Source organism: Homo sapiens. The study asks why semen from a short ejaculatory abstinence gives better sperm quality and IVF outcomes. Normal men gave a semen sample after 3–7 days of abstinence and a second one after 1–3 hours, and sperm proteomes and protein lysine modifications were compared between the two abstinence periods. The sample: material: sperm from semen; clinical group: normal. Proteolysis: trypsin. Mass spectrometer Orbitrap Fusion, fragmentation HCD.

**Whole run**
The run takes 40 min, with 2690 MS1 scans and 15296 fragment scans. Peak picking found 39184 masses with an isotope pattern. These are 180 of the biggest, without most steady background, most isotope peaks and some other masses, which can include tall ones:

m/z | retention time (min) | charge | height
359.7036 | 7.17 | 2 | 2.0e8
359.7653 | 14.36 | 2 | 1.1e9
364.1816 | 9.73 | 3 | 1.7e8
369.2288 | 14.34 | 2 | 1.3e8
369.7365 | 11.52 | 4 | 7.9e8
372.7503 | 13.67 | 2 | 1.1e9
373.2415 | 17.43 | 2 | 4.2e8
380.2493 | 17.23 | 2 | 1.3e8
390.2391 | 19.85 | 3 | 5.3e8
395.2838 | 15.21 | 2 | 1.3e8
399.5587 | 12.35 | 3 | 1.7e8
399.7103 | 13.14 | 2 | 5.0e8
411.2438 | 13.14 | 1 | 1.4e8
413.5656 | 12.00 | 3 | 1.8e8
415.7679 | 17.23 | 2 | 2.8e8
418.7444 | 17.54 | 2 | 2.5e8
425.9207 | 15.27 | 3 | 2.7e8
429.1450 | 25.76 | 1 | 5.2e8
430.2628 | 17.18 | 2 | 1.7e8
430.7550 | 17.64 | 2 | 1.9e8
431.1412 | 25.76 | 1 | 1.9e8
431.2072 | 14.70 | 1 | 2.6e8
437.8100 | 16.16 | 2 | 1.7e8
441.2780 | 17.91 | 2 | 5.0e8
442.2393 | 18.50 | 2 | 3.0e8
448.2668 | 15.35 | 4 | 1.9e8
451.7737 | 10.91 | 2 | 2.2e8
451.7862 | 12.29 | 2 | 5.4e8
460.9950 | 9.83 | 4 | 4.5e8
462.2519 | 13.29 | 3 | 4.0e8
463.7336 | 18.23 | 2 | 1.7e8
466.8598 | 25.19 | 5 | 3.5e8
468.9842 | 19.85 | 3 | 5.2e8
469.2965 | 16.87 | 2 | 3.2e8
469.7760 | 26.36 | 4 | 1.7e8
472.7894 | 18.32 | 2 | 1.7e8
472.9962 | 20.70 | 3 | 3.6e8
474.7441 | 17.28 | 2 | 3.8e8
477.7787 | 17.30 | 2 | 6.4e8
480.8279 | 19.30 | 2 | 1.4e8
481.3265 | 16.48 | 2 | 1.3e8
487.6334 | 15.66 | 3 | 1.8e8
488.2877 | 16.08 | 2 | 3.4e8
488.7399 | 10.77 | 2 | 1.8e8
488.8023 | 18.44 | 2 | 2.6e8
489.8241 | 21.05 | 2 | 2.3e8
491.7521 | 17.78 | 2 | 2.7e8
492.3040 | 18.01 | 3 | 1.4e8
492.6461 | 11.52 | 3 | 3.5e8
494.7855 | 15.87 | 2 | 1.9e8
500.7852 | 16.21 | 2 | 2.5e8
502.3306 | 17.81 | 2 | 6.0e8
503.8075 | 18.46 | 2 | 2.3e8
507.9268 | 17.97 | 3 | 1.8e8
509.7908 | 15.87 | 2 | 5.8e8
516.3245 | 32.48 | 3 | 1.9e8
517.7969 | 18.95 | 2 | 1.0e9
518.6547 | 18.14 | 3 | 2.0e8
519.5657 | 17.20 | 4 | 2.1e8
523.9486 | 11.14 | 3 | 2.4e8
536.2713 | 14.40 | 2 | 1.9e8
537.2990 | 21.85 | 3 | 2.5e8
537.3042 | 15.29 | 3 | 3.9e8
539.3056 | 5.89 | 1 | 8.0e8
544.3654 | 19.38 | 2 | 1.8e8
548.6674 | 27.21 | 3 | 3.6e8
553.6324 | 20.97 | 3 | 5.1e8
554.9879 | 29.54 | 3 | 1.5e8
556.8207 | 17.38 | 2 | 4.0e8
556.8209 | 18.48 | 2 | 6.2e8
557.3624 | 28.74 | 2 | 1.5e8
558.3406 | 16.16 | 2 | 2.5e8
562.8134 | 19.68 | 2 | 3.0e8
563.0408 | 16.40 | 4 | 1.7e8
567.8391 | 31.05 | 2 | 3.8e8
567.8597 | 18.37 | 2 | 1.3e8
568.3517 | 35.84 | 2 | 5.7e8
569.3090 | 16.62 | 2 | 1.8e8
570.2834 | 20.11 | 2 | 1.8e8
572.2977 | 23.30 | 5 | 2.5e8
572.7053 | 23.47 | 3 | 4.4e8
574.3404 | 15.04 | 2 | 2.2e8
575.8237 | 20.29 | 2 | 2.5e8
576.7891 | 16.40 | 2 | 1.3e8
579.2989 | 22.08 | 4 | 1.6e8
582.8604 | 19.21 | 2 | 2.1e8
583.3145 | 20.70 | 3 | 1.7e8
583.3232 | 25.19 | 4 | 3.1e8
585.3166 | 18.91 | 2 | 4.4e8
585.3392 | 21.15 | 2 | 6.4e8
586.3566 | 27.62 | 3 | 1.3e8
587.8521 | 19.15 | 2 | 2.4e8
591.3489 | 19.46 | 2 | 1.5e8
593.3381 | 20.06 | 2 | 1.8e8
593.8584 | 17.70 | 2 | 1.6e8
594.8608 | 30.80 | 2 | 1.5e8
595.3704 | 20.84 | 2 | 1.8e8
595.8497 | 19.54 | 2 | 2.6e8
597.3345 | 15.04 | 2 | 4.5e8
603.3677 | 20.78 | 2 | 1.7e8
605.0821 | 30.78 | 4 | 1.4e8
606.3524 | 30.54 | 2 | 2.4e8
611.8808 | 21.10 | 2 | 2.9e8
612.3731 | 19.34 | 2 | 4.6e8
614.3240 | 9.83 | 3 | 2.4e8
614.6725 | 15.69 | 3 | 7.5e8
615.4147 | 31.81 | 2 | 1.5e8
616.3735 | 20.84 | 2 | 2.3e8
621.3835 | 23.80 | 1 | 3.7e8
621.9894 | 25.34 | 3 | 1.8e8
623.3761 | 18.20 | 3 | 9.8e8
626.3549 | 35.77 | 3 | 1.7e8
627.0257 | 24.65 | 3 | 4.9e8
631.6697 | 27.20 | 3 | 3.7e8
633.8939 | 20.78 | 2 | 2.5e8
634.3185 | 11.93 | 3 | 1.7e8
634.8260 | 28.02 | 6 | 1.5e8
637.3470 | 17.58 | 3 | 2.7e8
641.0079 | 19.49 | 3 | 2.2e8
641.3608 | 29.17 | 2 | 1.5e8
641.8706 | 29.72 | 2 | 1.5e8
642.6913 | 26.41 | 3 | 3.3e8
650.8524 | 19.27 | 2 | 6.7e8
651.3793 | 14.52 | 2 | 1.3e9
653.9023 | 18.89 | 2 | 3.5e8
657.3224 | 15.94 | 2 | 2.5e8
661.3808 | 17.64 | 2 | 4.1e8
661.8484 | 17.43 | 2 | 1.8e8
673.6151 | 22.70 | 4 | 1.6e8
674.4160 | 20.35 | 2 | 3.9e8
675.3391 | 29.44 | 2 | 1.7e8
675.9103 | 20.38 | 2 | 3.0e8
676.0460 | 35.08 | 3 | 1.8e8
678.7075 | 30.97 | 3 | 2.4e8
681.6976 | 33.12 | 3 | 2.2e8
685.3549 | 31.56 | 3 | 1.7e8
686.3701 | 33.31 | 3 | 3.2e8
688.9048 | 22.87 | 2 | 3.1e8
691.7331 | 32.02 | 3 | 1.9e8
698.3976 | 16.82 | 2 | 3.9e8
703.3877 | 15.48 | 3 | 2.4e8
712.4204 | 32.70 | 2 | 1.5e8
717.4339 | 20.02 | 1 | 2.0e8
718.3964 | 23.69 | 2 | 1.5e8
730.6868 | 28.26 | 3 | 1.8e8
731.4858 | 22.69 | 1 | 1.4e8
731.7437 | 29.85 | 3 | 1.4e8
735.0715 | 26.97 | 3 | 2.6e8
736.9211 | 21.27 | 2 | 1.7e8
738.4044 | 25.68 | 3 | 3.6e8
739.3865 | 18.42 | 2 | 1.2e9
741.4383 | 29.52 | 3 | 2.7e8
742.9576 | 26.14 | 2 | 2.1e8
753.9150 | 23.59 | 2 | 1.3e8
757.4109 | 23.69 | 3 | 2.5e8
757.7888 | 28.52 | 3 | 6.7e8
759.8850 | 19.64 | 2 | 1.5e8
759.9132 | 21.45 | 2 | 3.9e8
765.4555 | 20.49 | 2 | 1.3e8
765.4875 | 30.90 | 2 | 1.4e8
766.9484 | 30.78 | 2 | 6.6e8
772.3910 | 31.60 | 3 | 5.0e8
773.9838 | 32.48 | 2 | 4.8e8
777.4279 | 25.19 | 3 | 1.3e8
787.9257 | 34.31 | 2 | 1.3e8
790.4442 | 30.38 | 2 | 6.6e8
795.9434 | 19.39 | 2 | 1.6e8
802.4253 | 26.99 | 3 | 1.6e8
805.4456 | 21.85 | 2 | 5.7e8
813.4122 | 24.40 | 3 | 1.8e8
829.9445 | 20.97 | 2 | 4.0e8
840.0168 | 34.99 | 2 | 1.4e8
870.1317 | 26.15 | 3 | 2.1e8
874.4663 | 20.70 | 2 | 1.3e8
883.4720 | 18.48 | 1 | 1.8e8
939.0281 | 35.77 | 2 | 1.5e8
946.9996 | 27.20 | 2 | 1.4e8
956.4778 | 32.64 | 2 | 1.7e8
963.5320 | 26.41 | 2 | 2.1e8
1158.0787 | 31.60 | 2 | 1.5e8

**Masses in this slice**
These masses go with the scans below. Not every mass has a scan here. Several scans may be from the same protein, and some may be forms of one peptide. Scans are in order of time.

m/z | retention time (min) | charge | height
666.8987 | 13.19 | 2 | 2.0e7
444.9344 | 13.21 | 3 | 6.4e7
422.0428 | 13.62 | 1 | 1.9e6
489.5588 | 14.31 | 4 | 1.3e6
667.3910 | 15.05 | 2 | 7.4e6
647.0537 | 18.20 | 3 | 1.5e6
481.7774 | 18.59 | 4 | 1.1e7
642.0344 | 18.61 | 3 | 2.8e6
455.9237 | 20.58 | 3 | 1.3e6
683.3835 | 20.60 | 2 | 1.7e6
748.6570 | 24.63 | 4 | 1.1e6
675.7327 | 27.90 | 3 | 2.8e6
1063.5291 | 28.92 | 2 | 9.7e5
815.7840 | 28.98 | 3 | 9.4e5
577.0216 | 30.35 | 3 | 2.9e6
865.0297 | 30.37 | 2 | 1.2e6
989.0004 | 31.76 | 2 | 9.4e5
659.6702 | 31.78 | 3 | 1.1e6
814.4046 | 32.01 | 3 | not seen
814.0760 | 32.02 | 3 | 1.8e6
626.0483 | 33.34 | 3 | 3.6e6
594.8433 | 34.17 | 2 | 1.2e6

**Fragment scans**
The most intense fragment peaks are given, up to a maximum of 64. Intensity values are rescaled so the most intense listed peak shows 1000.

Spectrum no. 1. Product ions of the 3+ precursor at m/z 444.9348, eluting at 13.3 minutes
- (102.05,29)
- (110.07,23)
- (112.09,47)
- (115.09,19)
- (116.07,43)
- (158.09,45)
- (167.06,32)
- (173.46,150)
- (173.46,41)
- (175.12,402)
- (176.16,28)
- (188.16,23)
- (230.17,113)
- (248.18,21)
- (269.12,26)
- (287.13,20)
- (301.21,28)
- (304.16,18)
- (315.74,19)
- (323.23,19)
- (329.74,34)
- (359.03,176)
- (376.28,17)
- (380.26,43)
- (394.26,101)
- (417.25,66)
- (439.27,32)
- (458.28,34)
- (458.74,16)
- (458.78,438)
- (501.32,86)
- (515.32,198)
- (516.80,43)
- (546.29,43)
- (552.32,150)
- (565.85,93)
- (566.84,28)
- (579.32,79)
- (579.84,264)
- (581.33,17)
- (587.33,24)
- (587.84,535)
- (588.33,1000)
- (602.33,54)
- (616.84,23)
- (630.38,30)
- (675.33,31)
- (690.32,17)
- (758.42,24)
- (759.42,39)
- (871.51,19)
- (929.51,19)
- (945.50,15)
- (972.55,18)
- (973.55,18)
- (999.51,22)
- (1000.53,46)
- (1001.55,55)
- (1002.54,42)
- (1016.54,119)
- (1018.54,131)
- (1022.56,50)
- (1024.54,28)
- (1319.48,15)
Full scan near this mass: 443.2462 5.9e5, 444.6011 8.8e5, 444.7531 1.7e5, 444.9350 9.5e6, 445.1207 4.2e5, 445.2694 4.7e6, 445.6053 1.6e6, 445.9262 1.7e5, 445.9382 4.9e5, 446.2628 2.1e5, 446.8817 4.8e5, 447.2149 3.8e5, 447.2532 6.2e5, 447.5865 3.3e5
Interpretation: (+229.16)-AK(+229.16)EELER
Certainty: 99%
Next best: -
Protein: Ezrin (EZR, P15311) (or a close relative)
Peak labels: 102.05 [imm(E)] | 112.09 [imm(R-17)] | 158.09 [y1-17] | 175.12 [y1] | 230.17 [cleaved tag] | 287.13 [y2-17] | 301.21 [b1] | 304.16 [y2] | 329.74 [b2(2+)] | 394.26 [b3(2+)] | 417.25 [y3] | 458.78 [b4(2+)] | 515.32 [b5(2+)] | 516.80 [y6(2+)] | 546.29 [y4] | 579.84 [b6(2+)] | 675.33 [y5]

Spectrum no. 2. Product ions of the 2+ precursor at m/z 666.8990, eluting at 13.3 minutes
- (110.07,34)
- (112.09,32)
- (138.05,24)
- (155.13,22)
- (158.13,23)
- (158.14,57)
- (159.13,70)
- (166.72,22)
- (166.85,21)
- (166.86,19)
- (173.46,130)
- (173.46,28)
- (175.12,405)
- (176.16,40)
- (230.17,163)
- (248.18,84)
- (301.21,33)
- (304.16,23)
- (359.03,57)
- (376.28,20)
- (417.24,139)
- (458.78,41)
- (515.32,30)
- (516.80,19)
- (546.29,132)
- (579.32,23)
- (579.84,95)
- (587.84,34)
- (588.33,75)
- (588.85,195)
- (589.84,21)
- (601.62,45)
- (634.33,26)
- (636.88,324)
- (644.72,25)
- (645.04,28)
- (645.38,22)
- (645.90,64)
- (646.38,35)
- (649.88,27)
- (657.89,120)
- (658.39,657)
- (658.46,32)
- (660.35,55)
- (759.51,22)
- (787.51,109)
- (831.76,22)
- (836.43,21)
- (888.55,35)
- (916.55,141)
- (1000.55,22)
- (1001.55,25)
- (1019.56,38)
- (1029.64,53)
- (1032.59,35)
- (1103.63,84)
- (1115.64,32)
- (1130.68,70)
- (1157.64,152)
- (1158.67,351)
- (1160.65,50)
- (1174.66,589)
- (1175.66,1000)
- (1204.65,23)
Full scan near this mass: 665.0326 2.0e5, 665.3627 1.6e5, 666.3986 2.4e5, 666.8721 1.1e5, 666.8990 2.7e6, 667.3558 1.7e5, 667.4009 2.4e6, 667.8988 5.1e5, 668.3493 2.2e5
The same neutral mass as scan 1, at another charge and at about the same time. Recurring here: scan 1's b4(2+), b5(2+), b6(2+), y1, y2, y3, y4 and y6(2+).
Interpretation: (+229.16)-AK(+229.16)EELER
Certainty: 99%
Next best: -
Protein: Ezrin (EZR, P15311) (or a close relative)
Peak labels: 112.09 [imm(R-17)] | 175.12 [y1] | 230.17 [cleaved tag] | 301.21 [b1] | 304.16 [y2] | 417.24 [y3] | 458.78 [b4(2+)] | 515.32 [b5(2+)] | 516.80 [y6(2+)] | 546.29 [y4] | 579.84 [b6(2+)] | 657.89 [precursor-18(2+)] | 658.39 [precursor-17(2+)] | 658.46 [b2] | 759.51 [a3] | 787.51 [b3] | 888.55 [a4] | 916.55 [b4] | 1029.64 [b5] | 1032.59 [y6] | 1130.68 [a6] | 1158.67 [b6]

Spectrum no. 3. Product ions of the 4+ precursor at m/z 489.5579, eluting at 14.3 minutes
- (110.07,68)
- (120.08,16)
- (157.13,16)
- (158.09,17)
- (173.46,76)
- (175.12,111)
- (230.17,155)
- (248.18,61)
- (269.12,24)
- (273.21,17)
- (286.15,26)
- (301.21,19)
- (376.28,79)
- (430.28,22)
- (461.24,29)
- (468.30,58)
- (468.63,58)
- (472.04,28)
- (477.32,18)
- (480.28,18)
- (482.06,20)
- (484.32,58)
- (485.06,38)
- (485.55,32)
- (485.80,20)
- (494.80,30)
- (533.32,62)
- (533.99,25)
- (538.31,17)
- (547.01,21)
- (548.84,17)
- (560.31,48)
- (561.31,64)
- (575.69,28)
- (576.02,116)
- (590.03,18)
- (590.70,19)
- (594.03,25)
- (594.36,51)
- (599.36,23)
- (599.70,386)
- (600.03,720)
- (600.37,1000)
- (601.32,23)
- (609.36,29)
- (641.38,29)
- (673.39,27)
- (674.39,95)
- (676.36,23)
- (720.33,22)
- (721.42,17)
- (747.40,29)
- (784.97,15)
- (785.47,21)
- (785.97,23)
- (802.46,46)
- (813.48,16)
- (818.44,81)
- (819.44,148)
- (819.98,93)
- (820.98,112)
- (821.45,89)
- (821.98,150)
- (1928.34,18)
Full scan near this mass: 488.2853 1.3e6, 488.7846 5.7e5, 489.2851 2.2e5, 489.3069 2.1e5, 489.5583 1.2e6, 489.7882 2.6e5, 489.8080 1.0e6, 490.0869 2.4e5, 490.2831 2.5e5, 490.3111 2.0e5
Interpretation: (+229.16)-SK(+229.16)GQESFK(+229.16)K(+229.16)
Certainty: 90%
Next best: -
Protein: Nucleophosmin (NPM1, P06748)
Peak labels: 120.08 [imm(F)] | 230.17 [cleaved tag] | 376.28 [y1] | 430.28 [b4(2+)] | 484.32 [y4(2+)] | 485.06 [precursor-18(4+)] | 494.80 [b5(2+)] | 538.31 [b6(2+)] | 547.01 [y8(3+)] | 548.84 [y5(2+)] | 641.38 [y7(2+)]

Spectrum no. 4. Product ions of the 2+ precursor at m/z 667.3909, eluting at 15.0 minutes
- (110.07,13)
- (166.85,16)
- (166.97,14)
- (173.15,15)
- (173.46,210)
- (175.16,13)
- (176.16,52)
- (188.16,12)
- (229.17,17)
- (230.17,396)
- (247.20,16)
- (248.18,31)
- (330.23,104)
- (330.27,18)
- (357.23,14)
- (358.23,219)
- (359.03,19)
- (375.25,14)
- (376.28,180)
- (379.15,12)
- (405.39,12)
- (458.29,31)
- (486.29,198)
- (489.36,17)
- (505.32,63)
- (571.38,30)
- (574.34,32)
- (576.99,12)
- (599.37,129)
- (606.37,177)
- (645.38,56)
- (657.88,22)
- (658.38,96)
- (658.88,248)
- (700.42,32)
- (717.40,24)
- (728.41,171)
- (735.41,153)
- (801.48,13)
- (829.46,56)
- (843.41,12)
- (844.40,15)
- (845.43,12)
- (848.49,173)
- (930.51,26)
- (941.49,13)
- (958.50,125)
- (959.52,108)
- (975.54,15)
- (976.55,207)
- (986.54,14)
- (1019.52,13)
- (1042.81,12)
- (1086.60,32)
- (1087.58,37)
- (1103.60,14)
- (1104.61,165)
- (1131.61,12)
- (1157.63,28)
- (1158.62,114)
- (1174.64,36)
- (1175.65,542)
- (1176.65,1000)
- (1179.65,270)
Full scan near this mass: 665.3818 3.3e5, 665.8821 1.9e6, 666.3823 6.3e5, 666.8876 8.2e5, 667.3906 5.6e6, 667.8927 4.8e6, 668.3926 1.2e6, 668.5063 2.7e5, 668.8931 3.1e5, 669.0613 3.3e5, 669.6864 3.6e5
Interpretation: (+229.16)-QQLETEK(+229.16)
Certainty: 99%
Next best: -
Protein: Ezrin (EZR, P15311)
Peak labels: 230.17 [cleaved tag] | 330.23 [a1] | 358.23 [b1] | 376.28 [y1] | 458.29 [a2] | 486.29 [b2] | 505.32 [y2] | 571.38 [a3] | 599.37 [b3] | 606.37 [y3] | 658.38 [precursor-18(2+)] | 658.88 [precursor-17(2+)] | 700.42 [a4] | 717.40 [y4-18] | 728.41 [b4] | 735.41 [y4] | 829.46 [b5] | 848.49 [y5] | 930.51 [a6] | 958.50 [b6] | 959.52 [y6-17] | 976.55 [y6]

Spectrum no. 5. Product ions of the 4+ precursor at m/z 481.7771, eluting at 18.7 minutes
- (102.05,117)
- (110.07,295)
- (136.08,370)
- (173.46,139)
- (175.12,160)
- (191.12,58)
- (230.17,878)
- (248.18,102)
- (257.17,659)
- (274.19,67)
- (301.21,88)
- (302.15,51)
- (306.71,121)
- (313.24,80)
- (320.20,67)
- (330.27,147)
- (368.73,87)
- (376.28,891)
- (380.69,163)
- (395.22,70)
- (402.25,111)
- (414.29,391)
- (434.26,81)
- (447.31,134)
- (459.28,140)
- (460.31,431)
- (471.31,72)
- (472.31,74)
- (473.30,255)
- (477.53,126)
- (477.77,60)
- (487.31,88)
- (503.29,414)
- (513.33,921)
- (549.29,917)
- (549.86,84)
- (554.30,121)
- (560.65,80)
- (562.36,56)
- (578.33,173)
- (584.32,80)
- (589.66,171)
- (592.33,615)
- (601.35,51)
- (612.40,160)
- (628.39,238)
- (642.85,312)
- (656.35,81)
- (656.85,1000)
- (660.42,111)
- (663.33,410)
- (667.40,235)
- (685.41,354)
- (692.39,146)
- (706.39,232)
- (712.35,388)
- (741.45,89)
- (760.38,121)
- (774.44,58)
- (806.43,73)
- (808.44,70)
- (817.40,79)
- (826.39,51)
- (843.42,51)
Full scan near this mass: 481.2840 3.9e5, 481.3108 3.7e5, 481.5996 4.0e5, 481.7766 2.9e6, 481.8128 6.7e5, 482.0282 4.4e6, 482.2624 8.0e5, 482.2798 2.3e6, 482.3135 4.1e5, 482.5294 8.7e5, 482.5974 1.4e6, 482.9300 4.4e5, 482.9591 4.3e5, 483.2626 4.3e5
Interpretation: (+229.16)-FGDYNK(+229.16)EVHK(+229.16)
Certainty: 99%
Next best: -
Protein: Ezrin (EZR, P15311)
Peak labels: 102.05 [imm(E)] | 110.07 [imm(H)] | 136.08 [imm(Y)] | 230.17 [cleaved tag] | 257.17 [y2(2+)] | 306.71 [y3(2+)] | 376.28 [y1] | 434.26 [b2] | 459.28 [y7(3+)] | 472.31 [int NK(+229.16)] | 477.53 [precursor-17(4+)] | 477.77 [precursor-17(4+) iso1] | 487.31 [int K(+229.16)E] | 513.33 [y2] | 549.29 [b3] | 549.86 [y5(2+)] | 592.33 [b6(2+)] | 601.35 [int NK(+229.16)E] | 612.40 [y3] | 656.85 [b7(2+)] | 706.39 [b8(2+)] | 712.35 [b4] | 741.45 [y4] | 774.44 [y9(2+)] | 826.39 [b5]
Likely interfering peptide: (+229.16)-ALVDGPC(+57.02)TQVR/3 at m/z 482.26, with 175.12 [y1] | 274.19 [y2] | 402.25 [y3] | 414.29 [b2] | 503.29 [y4] | 628.39 [b4] | 663.33 [y5] | 685.41 [b5] | 760.38 [y6] | 817.40 [y7]

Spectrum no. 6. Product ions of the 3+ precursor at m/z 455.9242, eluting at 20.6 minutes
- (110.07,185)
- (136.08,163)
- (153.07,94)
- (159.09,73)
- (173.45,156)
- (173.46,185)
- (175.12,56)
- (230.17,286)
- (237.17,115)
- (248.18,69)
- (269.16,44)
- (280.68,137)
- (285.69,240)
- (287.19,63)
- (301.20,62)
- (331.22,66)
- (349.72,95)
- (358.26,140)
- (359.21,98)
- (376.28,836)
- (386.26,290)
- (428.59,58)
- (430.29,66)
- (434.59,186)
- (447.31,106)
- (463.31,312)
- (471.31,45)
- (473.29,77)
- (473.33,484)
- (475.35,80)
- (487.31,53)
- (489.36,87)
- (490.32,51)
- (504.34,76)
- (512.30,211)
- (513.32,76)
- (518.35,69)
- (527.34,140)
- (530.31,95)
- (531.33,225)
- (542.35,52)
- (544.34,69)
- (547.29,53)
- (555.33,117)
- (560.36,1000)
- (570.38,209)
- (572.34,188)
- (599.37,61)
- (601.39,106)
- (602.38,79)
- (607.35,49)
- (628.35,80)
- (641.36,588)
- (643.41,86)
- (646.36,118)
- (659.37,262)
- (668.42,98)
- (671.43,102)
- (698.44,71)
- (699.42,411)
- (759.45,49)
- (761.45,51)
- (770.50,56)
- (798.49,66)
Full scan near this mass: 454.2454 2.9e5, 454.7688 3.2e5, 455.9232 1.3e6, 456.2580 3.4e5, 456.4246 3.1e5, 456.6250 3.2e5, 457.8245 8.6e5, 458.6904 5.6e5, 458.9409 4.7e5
Interpretation: (+229.16)-GVWSM(+15.99)PSK(+229.16)
Certainty: 99%
Next best: -
Protein: Palmitoyl-protein thioesterase ABHD10, mitochondrial (ABHD10, Q9NUJ1)
Peak labels: 159.09 [imm(W)] | 230.17 [cleaved tag] | 280.68 [y3(2+)] | 287.19 [b1] | 358.26 [a2] | 376.28 [y1] | 386.26 [b2] | 434.59 [precursor-64(3+)] | 463.31 [y2] | 542.35 [y3-18] | 544.34 [a3] | 560.36 [y3] | 572.34 [b3] | 641.36 [b4-18] | 659.37 [b4]

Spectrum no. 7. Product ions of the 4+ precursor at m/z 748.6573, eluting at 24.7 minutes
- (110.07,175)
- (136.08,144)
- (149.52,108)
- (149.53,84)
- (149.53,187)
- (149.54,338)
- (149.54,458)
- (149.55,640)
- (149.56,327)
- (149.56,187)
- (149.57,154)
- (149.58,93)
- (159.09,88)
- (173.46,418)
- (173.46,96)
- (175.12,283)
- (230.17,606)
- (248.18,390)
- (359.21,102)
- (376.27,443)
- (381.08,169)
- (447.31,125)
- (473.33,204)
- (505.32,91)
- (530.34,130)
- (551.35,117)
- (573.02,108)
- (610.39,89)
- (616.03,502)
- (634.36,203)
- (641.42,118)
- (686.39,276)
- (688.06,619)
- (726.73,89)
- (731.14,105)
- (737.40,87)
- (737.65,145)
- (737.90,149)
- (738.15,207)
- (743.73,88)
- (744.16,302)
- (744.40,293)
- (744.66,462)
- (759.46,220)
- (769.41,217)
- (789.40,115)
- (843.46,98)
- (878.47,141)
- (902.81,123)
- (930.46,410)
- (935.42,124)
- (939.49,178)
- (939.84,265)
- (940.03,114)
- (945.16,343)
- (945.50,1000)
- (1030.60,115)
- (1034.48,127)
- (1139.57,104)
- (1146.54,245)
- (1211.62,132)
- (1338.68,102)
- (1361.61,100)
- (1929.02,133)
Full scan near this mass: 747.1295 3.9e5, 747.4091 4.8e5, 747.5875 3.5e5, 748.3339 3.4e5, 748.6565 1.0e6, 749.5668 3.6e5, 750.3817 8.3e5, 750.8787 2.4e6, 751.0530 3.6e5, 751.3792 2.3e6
Interpretation: (+229.16)-EVLDEDTDEEK(+229.16)ETLK(+229.16)NQLR
Certainty: 90%
Next best: -
Protein: Rab GTPase-activating protein 1 (RABGAP1, Q9Y3P9)
Peak labels: 175.12 [y1] | 230.17 [cleaved tag] | 359.21 [b1] | 551.35 [y7(2+)] | 573.02 [y10(3+)] | 616.03 [y11(3+)] | 686.39 [b4] | 688.06 [y13(3+)] | 744.16 [precursor-18(4+)] | 744.40 [precursor-17(4+)] | 744.66 [precursor-17(4+) iso1] | 769.41 [y15(3+)] | 878.47 [y18(3+)] | 930.46 [b6] | 939.84 [b18(3+)] | 1146.54 [b8]

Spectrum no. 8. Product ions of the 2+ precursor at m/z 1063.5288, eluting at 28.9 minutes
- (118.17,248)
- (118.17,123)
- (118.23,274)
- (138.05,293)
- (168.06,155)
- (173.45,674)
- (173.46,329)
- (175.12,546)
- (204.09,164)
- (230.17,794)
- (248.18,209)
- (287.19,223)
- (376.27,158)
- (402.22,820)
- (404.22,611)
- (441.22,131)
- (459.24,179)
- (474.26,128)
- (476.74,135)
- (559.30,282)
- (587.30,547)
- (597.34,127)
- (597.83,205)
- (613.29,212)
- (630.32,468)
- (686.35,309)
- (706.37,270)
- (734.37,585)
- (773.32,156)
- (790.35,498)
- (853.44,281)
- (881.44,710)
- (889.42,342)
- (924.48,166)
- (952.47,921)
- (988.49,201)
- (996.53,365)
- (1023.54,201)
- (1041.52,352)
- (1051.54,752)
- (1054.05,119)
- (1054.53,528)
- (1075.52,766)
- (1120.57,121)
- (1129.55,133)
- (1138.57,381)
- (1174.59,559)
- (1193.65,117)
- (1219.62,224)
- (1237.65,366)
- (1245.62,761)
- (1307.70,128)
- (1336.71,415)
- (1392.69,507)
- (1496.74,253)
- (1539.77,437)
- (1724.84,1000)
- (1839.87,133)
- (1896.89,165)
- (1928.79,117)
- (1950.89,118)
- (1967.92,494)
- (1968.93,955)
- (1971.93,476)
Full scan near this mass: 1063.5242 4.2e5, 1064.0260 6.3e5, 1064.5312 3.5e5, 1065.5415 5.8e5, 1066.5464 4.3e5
Interpretation: (+229.16)-GDGQFFAVSVVC(+57.02)PETGAR
Certainty: 99%
Next best: -
Protein: Elongator complex protein 1 (ELP1, O95163)
Peak labels: 175.12 [y1] | 230.17 [cleaved tag] | 287.19 [b1] | 402.22 [b2] | 404.22 [y4] | 459.24 [b3] | 559.30 [a4] | 587.30 [b4] | 613.29 [y6-17] | 630.32 [y6] | 706.37 [a5] | 734.37 [b5] | 773.32 [y7-17] | 790.35 [y7] | 853.44 [a6] | 881.44 [b6] | 889.42 [y8] | 924.48 [a7] | 952.47 [b7] | 988.49 [y9] | 1023.54 [a8] | 1051.54 [b8] | 1054.53 [precursor-18(2+)] | 1075.52 [y10] | 1120.57 [b9-18] | 1138.57 [b9] | 1174.59 [y11] | 1219.62 [b10-18] | 1237.65 [b10] | 1245.62 [y12] | 1336.71 [b11] | 1392.69 [y13] | 1496.74 [b12] | 1539.77 [y14] | 1724.84 [y16] | 1839.87 [y17]

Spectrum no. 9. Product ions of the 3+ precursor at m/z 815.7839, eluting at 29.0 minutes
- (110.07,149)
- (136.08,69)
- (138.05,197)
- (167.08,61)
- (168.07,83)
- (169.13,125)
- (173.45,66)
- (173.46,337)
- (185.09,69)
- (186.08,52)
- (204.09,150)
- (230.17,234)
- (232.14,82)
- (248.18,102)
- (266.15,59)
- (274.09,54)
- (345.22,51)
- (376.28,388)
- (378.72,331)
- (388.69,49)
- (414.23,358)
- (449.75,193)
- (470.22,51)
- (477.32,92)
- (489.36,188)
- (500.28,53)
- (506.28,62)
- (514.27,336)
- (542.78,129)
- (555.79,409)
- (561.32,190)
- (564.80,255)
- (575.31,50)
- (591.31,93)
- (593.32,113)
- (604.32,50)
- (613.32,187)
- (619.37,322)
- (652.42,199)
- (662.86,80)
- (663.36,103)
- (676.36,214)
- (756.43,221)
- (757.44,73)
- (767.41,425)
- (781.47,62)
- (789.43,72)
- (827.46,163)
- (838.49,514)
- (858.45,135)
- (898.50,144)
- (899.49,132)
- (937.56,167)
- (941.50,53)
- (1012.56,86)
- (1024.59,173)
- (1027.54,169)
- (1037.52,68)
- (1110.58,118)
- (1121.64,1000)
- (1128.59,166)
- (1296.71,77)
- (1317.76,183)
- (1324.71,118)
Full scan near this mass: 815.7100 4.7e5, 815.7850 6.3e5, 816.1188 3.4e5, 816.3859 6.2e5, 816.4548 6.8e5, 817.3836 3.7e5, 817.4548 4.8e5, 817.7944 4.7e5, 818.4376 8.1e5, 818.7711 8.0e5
Interpretation: (+229.16)-EFLHAAETPVPSVGEYLK(+229.16)
Certainty: 99%
Next best: -
Protein: Peroxisomal N(1)-acetyl-spermine/spermidine oxidase (PAOX, Q6QHF9)
Peak labels: 110.07 [imm(H)] | 136.08 [imm(Y)] | 167.08 [int PS-18] | 185.09 [int PS] | 230.17 [cleaved tag] | 376.28 [y1] | 378.72 [b4(2+)] | 414.23 [b5(2+)] | 449.75 [b6(2+)] | 470.22 [int PSVGE] | 489.36 [y2] | 506.28 [b2] | 514.27 [b7(2+)] | 555.79 [b8-18(2+)] | 561.32 [y8(2+)] | 564.80 [b8(2+)] | 604.32 [b9-18(2+)] | 613.32 [b9(2+)] | 619.37 [b3] | 652.42 [y3] | 662.86 [b10(2+)] | 663.36 [b10(2+) iso1] | 756.43 [b4] | 781.47 [y4] | 827.46 [b5] | 838.49 [y5] | 898.50 [b6] | 937.56 [y6] | 1024.59 [y7] | 1027.54 [b7] | 1110.58 [b8-18] | 1121.64 [y8] | 1128.59 [b8] | 1296.71 [a10] | 1317.76 [y10] | 1324.71 [b10]

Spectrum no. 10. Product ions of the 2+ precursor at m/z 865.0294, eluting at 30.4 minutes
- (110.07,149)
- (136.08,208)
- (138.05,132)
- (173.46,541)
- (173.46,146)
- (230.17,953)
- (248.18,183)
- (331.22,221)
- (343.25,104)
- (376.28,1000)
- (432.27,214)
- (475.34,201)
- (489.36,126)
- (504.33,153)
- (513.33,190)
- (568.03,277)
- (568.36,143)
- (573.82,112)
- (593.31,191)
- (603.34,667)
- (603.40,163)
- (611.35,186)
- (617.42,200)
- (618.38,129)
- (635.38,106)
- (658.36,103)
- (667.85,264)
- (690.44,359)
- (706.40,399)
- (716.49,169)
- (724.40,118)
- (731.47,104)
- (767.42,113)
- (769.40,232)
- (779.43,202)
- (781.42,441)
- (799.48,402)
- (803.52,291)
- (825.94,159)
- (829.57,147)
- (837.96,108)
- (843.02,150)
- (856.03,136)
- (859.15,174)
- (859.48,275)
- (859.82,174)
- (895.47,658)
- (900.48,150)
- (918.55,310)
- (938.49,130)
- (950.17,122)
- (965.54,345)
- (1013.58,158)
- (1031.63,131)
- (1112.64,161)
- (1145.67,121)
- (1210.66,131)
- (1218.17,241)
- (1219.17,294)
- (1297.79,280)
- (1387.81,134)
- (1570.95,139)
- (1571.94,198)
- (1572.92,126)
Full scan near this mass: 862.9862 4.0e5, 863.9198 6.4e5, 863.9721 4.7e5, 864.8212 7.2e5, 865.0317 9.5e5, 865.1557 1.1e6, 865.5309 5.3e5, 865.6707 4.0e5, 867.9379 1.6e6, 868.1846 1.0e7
Interpretation: (+229.16)-TTPELEIVLQK(+229.16)
Certainty: 99%
Next best: -
Protein: Elongator complex protein 1 (ELP1, O95163)
Peak labels: 230.17 [cleaved tag] | 331.22 [b1] | 376.28 [y1] | 432.27 [b2] | 504.33 [y2] | 617.42 [y3] | 658.36 [b4] | 716.49 [y4] | 829.57 [y5] | 856.03 [precursor-18(2+)] | 900.48 [b6] | 1112.64 [b8] | 1297.79 [y9]
Likely interfering peptide: (+229.16)-TC(+57.02)EK(+229.16)LDELNIDISNIK(+229.16)/3 at m/z 864.82, with 489.36 [y2] | 603.40 [y3] | 690.44 [y4] | 803.52 [y5] | 918.55 [y6] | 1031.63 [y7] | 1145.67 [y8]

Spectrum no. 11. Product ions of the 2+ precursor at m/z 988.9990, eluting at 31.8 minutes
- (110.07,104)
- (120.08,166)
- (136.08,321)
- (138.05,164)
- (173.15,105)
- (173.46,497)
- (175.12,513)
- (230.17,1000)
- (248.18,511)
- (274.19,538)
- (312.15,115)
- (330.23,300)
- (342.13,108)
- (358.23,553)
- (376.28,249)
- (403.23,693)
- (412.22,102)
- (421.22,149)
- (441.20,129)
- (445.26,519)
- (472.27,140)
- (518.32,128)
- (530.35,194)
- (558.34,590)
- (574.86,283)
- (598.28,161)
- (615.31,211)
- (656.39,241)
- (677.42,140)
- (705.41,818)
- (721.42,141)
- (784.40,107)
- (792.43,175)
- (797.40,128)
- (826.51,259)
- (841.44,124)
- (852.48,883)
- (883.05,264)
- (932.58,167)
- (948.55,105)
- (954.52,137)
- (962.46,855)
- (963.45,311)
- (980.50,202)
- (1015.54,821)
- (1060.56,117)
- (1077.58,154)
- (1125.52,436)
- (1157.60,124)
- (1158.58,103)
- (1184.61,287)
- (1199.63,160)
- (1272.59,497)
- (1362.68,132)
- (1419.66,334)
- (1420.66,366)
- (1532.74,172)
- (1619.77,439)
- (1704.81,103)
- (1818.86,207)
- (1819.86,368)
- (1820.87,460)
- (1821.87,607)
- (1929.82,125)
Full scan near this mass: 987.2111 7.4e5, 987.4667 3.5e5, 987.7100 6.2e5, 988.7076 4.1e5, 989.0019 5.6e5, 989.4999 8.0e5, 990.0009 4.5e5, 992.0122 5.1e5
Interpretation: (+229.16)-QSLFFYPSYPDEVR
Certainty: 99%
Next best: -
Protein: Arylsulfatase A (ARSA, P15289)
Peak labels: 120.08 [imm(F)] | 136.08 [imm(Y)] | 175.12 [y1] | 230.17 [cleaved tag] | 274.19 [y2] | 330.23 [a1] | 342.13 [int PDE] | 358.23 [b1] | 403.23 [y3] | 441.20 [int PDEV] | 445.26 [b2] | 530.35 [a3] | 558.34 [b3] | 598.28 [y5-17] | 615.31 [y5] | 677.42 [a4] | 705.41 [b4] | 852.48 [b5] | 962.46 [y8] | 980.50 [precursor-17(2+)] | 1015.54 [b6] | 1125.52 [y9] | 1199.63 [b8] | 1272.59 [y10] | 1362.68 [b9] | 1419.66 [y11] | 1420.66 [y11 iso1] | 1532.74 [y12] | 1619.77 [y13]

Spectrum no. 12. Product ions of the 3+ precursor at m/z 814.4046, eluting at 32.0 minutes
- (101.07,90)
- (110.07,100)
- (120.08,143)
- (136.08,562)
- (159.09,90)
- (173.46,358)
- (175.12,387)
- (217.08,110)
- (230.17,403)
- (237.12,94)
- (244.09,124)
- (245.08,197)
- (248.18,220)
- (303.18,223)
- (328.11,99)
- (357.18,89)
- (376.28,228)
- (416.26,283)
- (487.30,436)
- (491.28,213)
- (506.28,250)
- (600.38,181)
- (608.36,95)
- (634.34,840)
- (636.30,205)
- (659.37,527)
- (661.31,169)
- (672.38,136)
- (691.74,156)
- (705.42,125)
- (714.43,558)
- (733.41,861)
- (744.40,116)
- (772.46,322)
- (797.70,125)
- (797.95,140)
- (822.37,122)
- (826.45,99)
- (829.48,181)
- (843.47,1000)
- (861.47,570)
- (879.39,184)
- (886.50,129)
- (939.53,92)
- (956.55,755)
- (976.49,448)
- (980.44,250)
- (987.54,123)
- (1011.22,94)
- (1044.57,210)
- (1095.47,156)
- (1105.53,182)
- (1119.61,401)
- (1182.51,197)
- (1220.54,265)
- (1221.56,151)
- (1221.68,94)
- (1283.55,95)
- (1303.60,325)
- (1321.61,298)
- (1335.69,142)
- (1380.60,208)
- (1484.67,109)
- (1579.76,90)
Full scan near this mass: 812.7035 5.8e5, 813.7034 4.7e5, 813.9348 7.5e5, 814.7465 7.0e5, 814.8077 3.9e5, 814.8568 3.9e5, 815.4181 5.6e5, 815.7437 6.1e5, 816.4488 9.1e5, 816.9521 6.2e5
Interpretation: (+229.16)-FEQVQDEDTYLENLAIQR selected as M+1
Certainty: 90%
Next best: -
Protein: Ankyrin and armadillo repeat-containing protein (ANKAR, Q7Z5J8)
Peak labels: 101.07 [imm(Q)] | 120.08 [imm(F)] | 136.08 [imm(Y)] | 175.12 [y1] | 217.08 [int DT] | 230.17 [cleaved tag] | 244.09 [int QD] | 245.08 [int DE] | 303.18 [y2] | 357.18 [int EQV] | 416.26 [y3] | 487.30 [y4] | 506.28 [b2] | 600.38 [y5] | 634.34 [b3] | 705.42 [a4] | 714.43 [y6] | 733.41 [b4] | 826.45 [y7-17] | 843.47 [y7] | 861.47 [b5] | 939.53 [y8-17] | 956.55 [y8] | 976.49 [b6] | 1105.53 [b7] | 1119.61 [y9] | 1303.60 [b9-18] | 1321.61 [b9] | 1335.69 [y11] | 1484.67 [b10] | 1579.76 [y13]

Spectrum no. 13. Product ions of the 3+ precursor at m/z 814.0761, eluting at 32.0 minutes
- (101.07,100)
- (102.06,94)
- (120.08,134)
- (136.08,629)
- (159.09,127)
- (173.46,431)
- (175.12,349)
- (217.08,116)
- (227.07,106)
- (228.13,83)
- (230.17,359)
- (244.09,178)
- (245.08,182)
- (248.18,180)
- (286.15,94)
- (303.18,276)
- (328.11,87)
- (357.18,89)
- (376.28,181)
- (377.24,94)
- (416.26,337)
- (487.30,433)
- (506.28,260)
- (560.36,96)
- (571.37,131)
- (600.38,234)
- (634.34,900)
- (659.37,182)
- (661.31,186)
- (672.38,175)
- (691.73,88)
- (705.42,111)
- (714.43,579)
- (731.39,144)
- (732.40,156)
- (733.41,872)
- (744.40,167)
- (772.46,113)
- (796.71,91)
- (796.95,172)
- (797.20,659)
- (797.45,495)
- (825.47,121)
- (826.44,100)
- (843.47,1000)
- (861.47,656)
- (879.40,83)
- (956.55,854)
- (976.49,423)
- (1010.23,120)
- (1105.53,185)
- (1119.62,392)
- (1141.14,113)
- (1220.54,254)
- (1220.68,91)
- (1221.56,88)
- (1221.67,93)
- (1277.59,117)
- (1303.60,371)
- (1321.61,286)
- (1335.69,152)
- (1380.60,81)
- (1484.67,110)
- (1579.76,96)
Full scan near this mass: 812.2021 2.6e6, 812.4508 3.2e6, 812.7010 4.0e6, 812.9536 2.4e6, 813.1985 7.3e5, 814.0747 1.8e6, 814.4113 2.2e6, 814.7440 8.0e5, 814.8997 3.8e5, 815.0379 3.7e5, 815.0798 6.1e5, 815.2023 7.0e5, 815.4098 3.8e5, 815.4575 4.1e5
Interpretation: (+229.16)-FEQVQDEDTYLENLAIQR
Certainty: 99%
Next best: -
Protein: Ankyrin and armadillo repeat-containing protein (ANKAR, Q7Z5J8)
Peak labels: 101.07 [imm(Q)] | 102.06 [imm(E)] | 120.08 [imm(F)] | 136.08 [imm(Y)] | 175.12 [y1] | 217.08 [int DT] | 227.07 [int DE-18] | 228.13 [int QV] | 230.17 [cleaved tag] | 244.09 [int QD] | 245.08 [int DE] | 286.15 [y2-17] | 303.18 [y2] | 357.18 [int EQV] | 377.24 [b1] | 416.26 [y3] | 487.30 [y4] | 506.28 [b2] | 600.38 [y5] | 634.34 [b3] | 705.42 [a4] | 714.43 [y6] | 733.41 [b4] | 825.47 [y7-18] | 826.44 [y7-17] | 843.47 [y7] | 861.47 [b5] | 956.55 [y8] | 976.49 [b6] | 1105.53 [b7] | 1119.62 [y9] | 1303.60 [b9-18] | 1321.61 [b9] | 1335.69 [y11] | 1484.67 [b10] | 1579.76 [y13]

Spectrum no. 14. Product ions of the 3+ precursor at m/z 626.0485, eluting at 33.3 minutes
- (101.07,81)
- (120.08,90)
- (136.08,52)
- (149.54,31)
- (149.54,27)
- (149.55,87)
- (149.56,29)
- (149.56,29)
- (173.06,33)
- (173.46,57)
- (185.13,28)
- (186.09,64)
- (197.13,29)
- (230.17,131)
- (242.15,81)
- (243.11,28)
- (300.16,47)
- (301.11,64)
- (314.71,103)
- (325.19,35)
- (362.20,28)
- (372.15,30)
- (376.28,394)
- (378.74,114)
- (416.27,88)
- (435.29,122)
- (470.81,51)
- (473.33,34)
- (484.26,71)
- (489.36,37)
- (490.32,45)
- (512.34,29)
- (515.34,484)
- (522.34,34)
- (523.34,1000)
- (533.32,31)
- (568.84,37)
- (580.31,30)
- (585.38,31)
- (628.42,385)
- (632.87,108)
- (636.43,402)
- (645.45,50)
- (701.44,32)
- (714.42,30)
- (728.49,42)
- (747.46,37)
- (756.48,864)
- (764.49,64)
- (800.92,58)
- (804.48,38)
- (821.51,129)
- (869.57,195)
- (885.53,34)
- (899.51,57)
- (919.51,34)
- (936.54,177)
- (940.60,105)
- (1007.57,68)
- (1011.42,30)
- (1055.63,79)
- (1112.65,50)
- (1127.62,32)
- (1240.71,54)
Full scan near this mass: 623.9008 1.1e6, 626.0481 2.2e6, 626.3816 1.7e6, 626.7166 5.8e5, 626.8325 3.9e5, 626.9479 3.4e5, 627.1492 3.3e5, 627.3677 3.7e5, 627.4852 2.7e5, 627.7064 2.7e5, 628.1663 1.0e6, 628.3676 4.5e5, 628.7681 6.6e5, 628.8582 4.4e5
Interpretation: (+229.16)-SVVLQLADGQIFK(+229.16)
Certainty: 99%
Next best: -
Protein: Elongator complex protein 1 (ELP1, O95163)
Peak labels: 101.07 [imm(Q)] | 120.08 [imm(F)] | 173.06 [int DG] | 185.13 [int LA] | 186.09 [int GQ] | 230.17 [cleaved tag] | 242.15 [int LQ] | 300.16 [int LAD] | 301.11 [int DGQ] | 372.15 [int ADGQ] | 376.28 [y1] | 416.27 [b2] | 515.34 [b3] | 523.34 [y2] | 628.42 [b4] | 636.43 [y3] | 728.49 [a5] | 747.46 [y4-17] | 756.48 [b5] | 764.49 [y4] | 804.48 [y5-17] | 821.51 [y5] | 869.57 [b6] | 919.51 [y6-17] | 936.54 [y6] | 940.60 [b7] | 1007.57 [y7] | 1055.63 [b8] | 1112.65 [b9] | 1240.71 [b10]

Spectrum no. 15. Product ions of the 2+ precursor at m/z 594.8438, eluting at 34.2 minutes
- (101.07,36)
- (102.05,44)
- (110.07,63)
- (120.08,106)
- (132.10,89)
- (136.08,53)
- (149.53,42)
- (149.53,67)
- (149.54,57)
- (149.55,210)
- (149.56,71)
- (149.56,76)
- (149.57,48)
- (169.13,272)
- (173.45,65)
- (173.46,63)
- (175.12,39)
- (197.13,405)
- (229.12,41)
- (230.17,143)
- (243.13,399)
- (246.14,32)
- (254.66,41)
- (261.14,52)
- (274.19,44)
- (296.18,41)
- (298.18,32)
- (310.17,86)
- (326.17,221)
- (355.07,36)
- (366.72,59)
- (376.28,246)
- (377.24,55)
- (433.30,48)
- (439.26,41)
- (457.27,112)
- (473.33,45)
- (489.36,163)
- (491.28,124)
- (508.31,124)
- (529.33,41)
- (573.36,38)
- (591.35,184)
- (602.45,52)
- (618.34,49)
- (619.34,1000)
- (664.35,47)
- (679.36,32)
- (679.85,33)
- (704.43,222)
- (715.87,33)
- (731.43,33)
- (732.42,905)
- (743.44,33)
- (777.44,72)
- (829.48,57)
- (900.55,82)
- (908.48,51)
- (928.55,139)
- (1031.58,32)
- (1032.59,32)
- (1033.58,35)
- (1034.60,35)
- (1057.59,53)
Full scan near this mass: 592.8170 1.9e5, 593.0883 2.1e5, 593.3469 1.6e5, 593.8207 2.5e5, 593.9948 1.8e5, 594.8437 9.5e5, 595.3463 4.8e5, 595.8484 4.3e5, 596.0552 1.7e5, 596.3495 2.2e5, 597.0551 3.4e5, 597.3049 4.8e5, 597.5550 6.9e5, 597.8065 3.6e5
Interpretation: (+229.16)-FNQLPVEL
Certainty: 99%
Next best: -
Protein: Palmitoyl-protein thioesterase ABHD10, mitochondrial (ABHD10, Q9NUJ1)
Peak labels: 101.07 [imm(Q)] | 102.05 [imm(E)] | 120.08 [imm(F)] | 132.10 [y1] | 169.13 [int PV-28] | 197.13 [int PV] | 229.12 [int VE] | 230.17 [cleaved tag] | 243.13 [y2-18] | 261.14 [y2] | 326.17 [int PVE] | 377.24 [b1] | 439.26 [y4-18] | 457.27 [y4] | 491.28 [b2] | 591.35 [a3] | 619.34 [b3] | 704.43 [a4] | 732.42 [b4] | 829.48 [b5] | 900.55 [a6] | 928.55 [b6] | 1057.59 [b7]

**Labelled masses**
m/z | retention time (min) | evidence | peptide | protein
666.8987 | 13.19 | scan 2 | (+229.16)-AK(+229.16)EELER | EZR (or a close relative)
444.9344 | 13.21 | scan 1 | (+229.16)-AK(+229.16)EELER | EZR (or a close relative)
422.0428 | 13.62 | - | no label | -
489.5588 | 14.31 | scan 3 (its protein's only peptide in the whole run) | (+229.16)-SK(+229.16)GQESFK(+229.16)K(+229.16) | NPM1 (rests on one peptide)
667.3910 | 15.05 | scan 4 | (+229.16)-QQLETEK(+229.16) | EZR
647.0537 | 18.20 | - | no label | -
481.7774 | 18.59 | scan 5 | (+229.16)-FGDYNK(+229.16)EVHK(+229.16) | EZR
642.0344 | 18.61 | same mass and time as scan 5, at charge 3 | (+229.16)-FGDYNK(+229.16)EVHK(+229.16) | EZR
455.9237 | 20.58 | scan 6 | (+229.16)-GVWSM(+15.99)PSK(+229.16) | ABHD10
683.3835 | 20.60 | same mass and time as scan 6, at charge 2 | (+229.16)-GVWSM(+15.99)PSK(+229.16) | ABHD10
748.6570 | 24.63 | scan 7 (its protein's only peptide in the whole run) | (+229.16)-EVLDEDTDEEK(+229.16)ETLK(+229.16)NQLR | RABGAP1 (rests on one peptide)
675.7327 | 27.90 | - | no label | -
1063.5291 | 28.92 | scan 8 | (+229.16)-GDGQFFAVSVVC(+57.02)PETGAR | ELP1
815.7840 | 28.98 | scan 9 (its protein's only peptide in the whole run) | (+229.16)-EFLHAAETPVPSVGEYLK(+229.16) | PAOX (rests on one peptide)
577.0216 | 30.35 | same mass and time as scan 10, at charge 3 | (+229.16)-TTPELEIVLQK(+229.16) | ELP1
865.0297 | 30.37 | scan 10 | (+229.16)-TTPELEIVLQK(+229.16) | ELP1
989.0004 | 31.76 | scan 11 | (+229.16)-QSLFFYPSYPDEVR | ARSA
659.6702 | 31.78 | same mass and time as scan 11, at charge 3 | (+229.16)-QSLFFYPSYPDEVR | ARSA
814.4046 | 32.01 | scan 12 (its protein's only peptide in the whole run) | (+229.16)-FEQVQDEDTYLENLAIQR selected as M+1 | ANKAR (rests on one peptide)
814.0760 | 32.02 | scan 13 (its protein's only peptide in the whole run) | (+229.16)-FEQVQDEDTYLENLAIQR | ANKAR (rests on one peptide)
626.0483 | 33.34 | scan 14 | (+229.16)-SVVLQLADGQIFK(+229.16) | ELP1
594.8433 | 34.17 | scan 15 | (+229.16)-FNQLPVEL | ABHD10

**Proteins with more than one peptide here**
- Scans 1, 2, 4 and 5: 3 peptides of Ezrin (EZR, P15311). These scans cover residues 134-143, 321-327 and 399-405 of its 586 residues. 1 of the peptides could also come from a close relative.
- Scans 6 and 15: 2 peptides of Palmitoyl-protein thioesterase ABHD10, mitochondrial (ABHD10, Q9NUJ1). These scans cover residues 186-193 and 201-208 of its 306 residues.
- Scans 8, 10 and 14: 3 peptides of Elongator complex protein 1 (ELP1, O95163). These scans cover residues 202-219, 568-580 and 847-857 of its 1332 residues.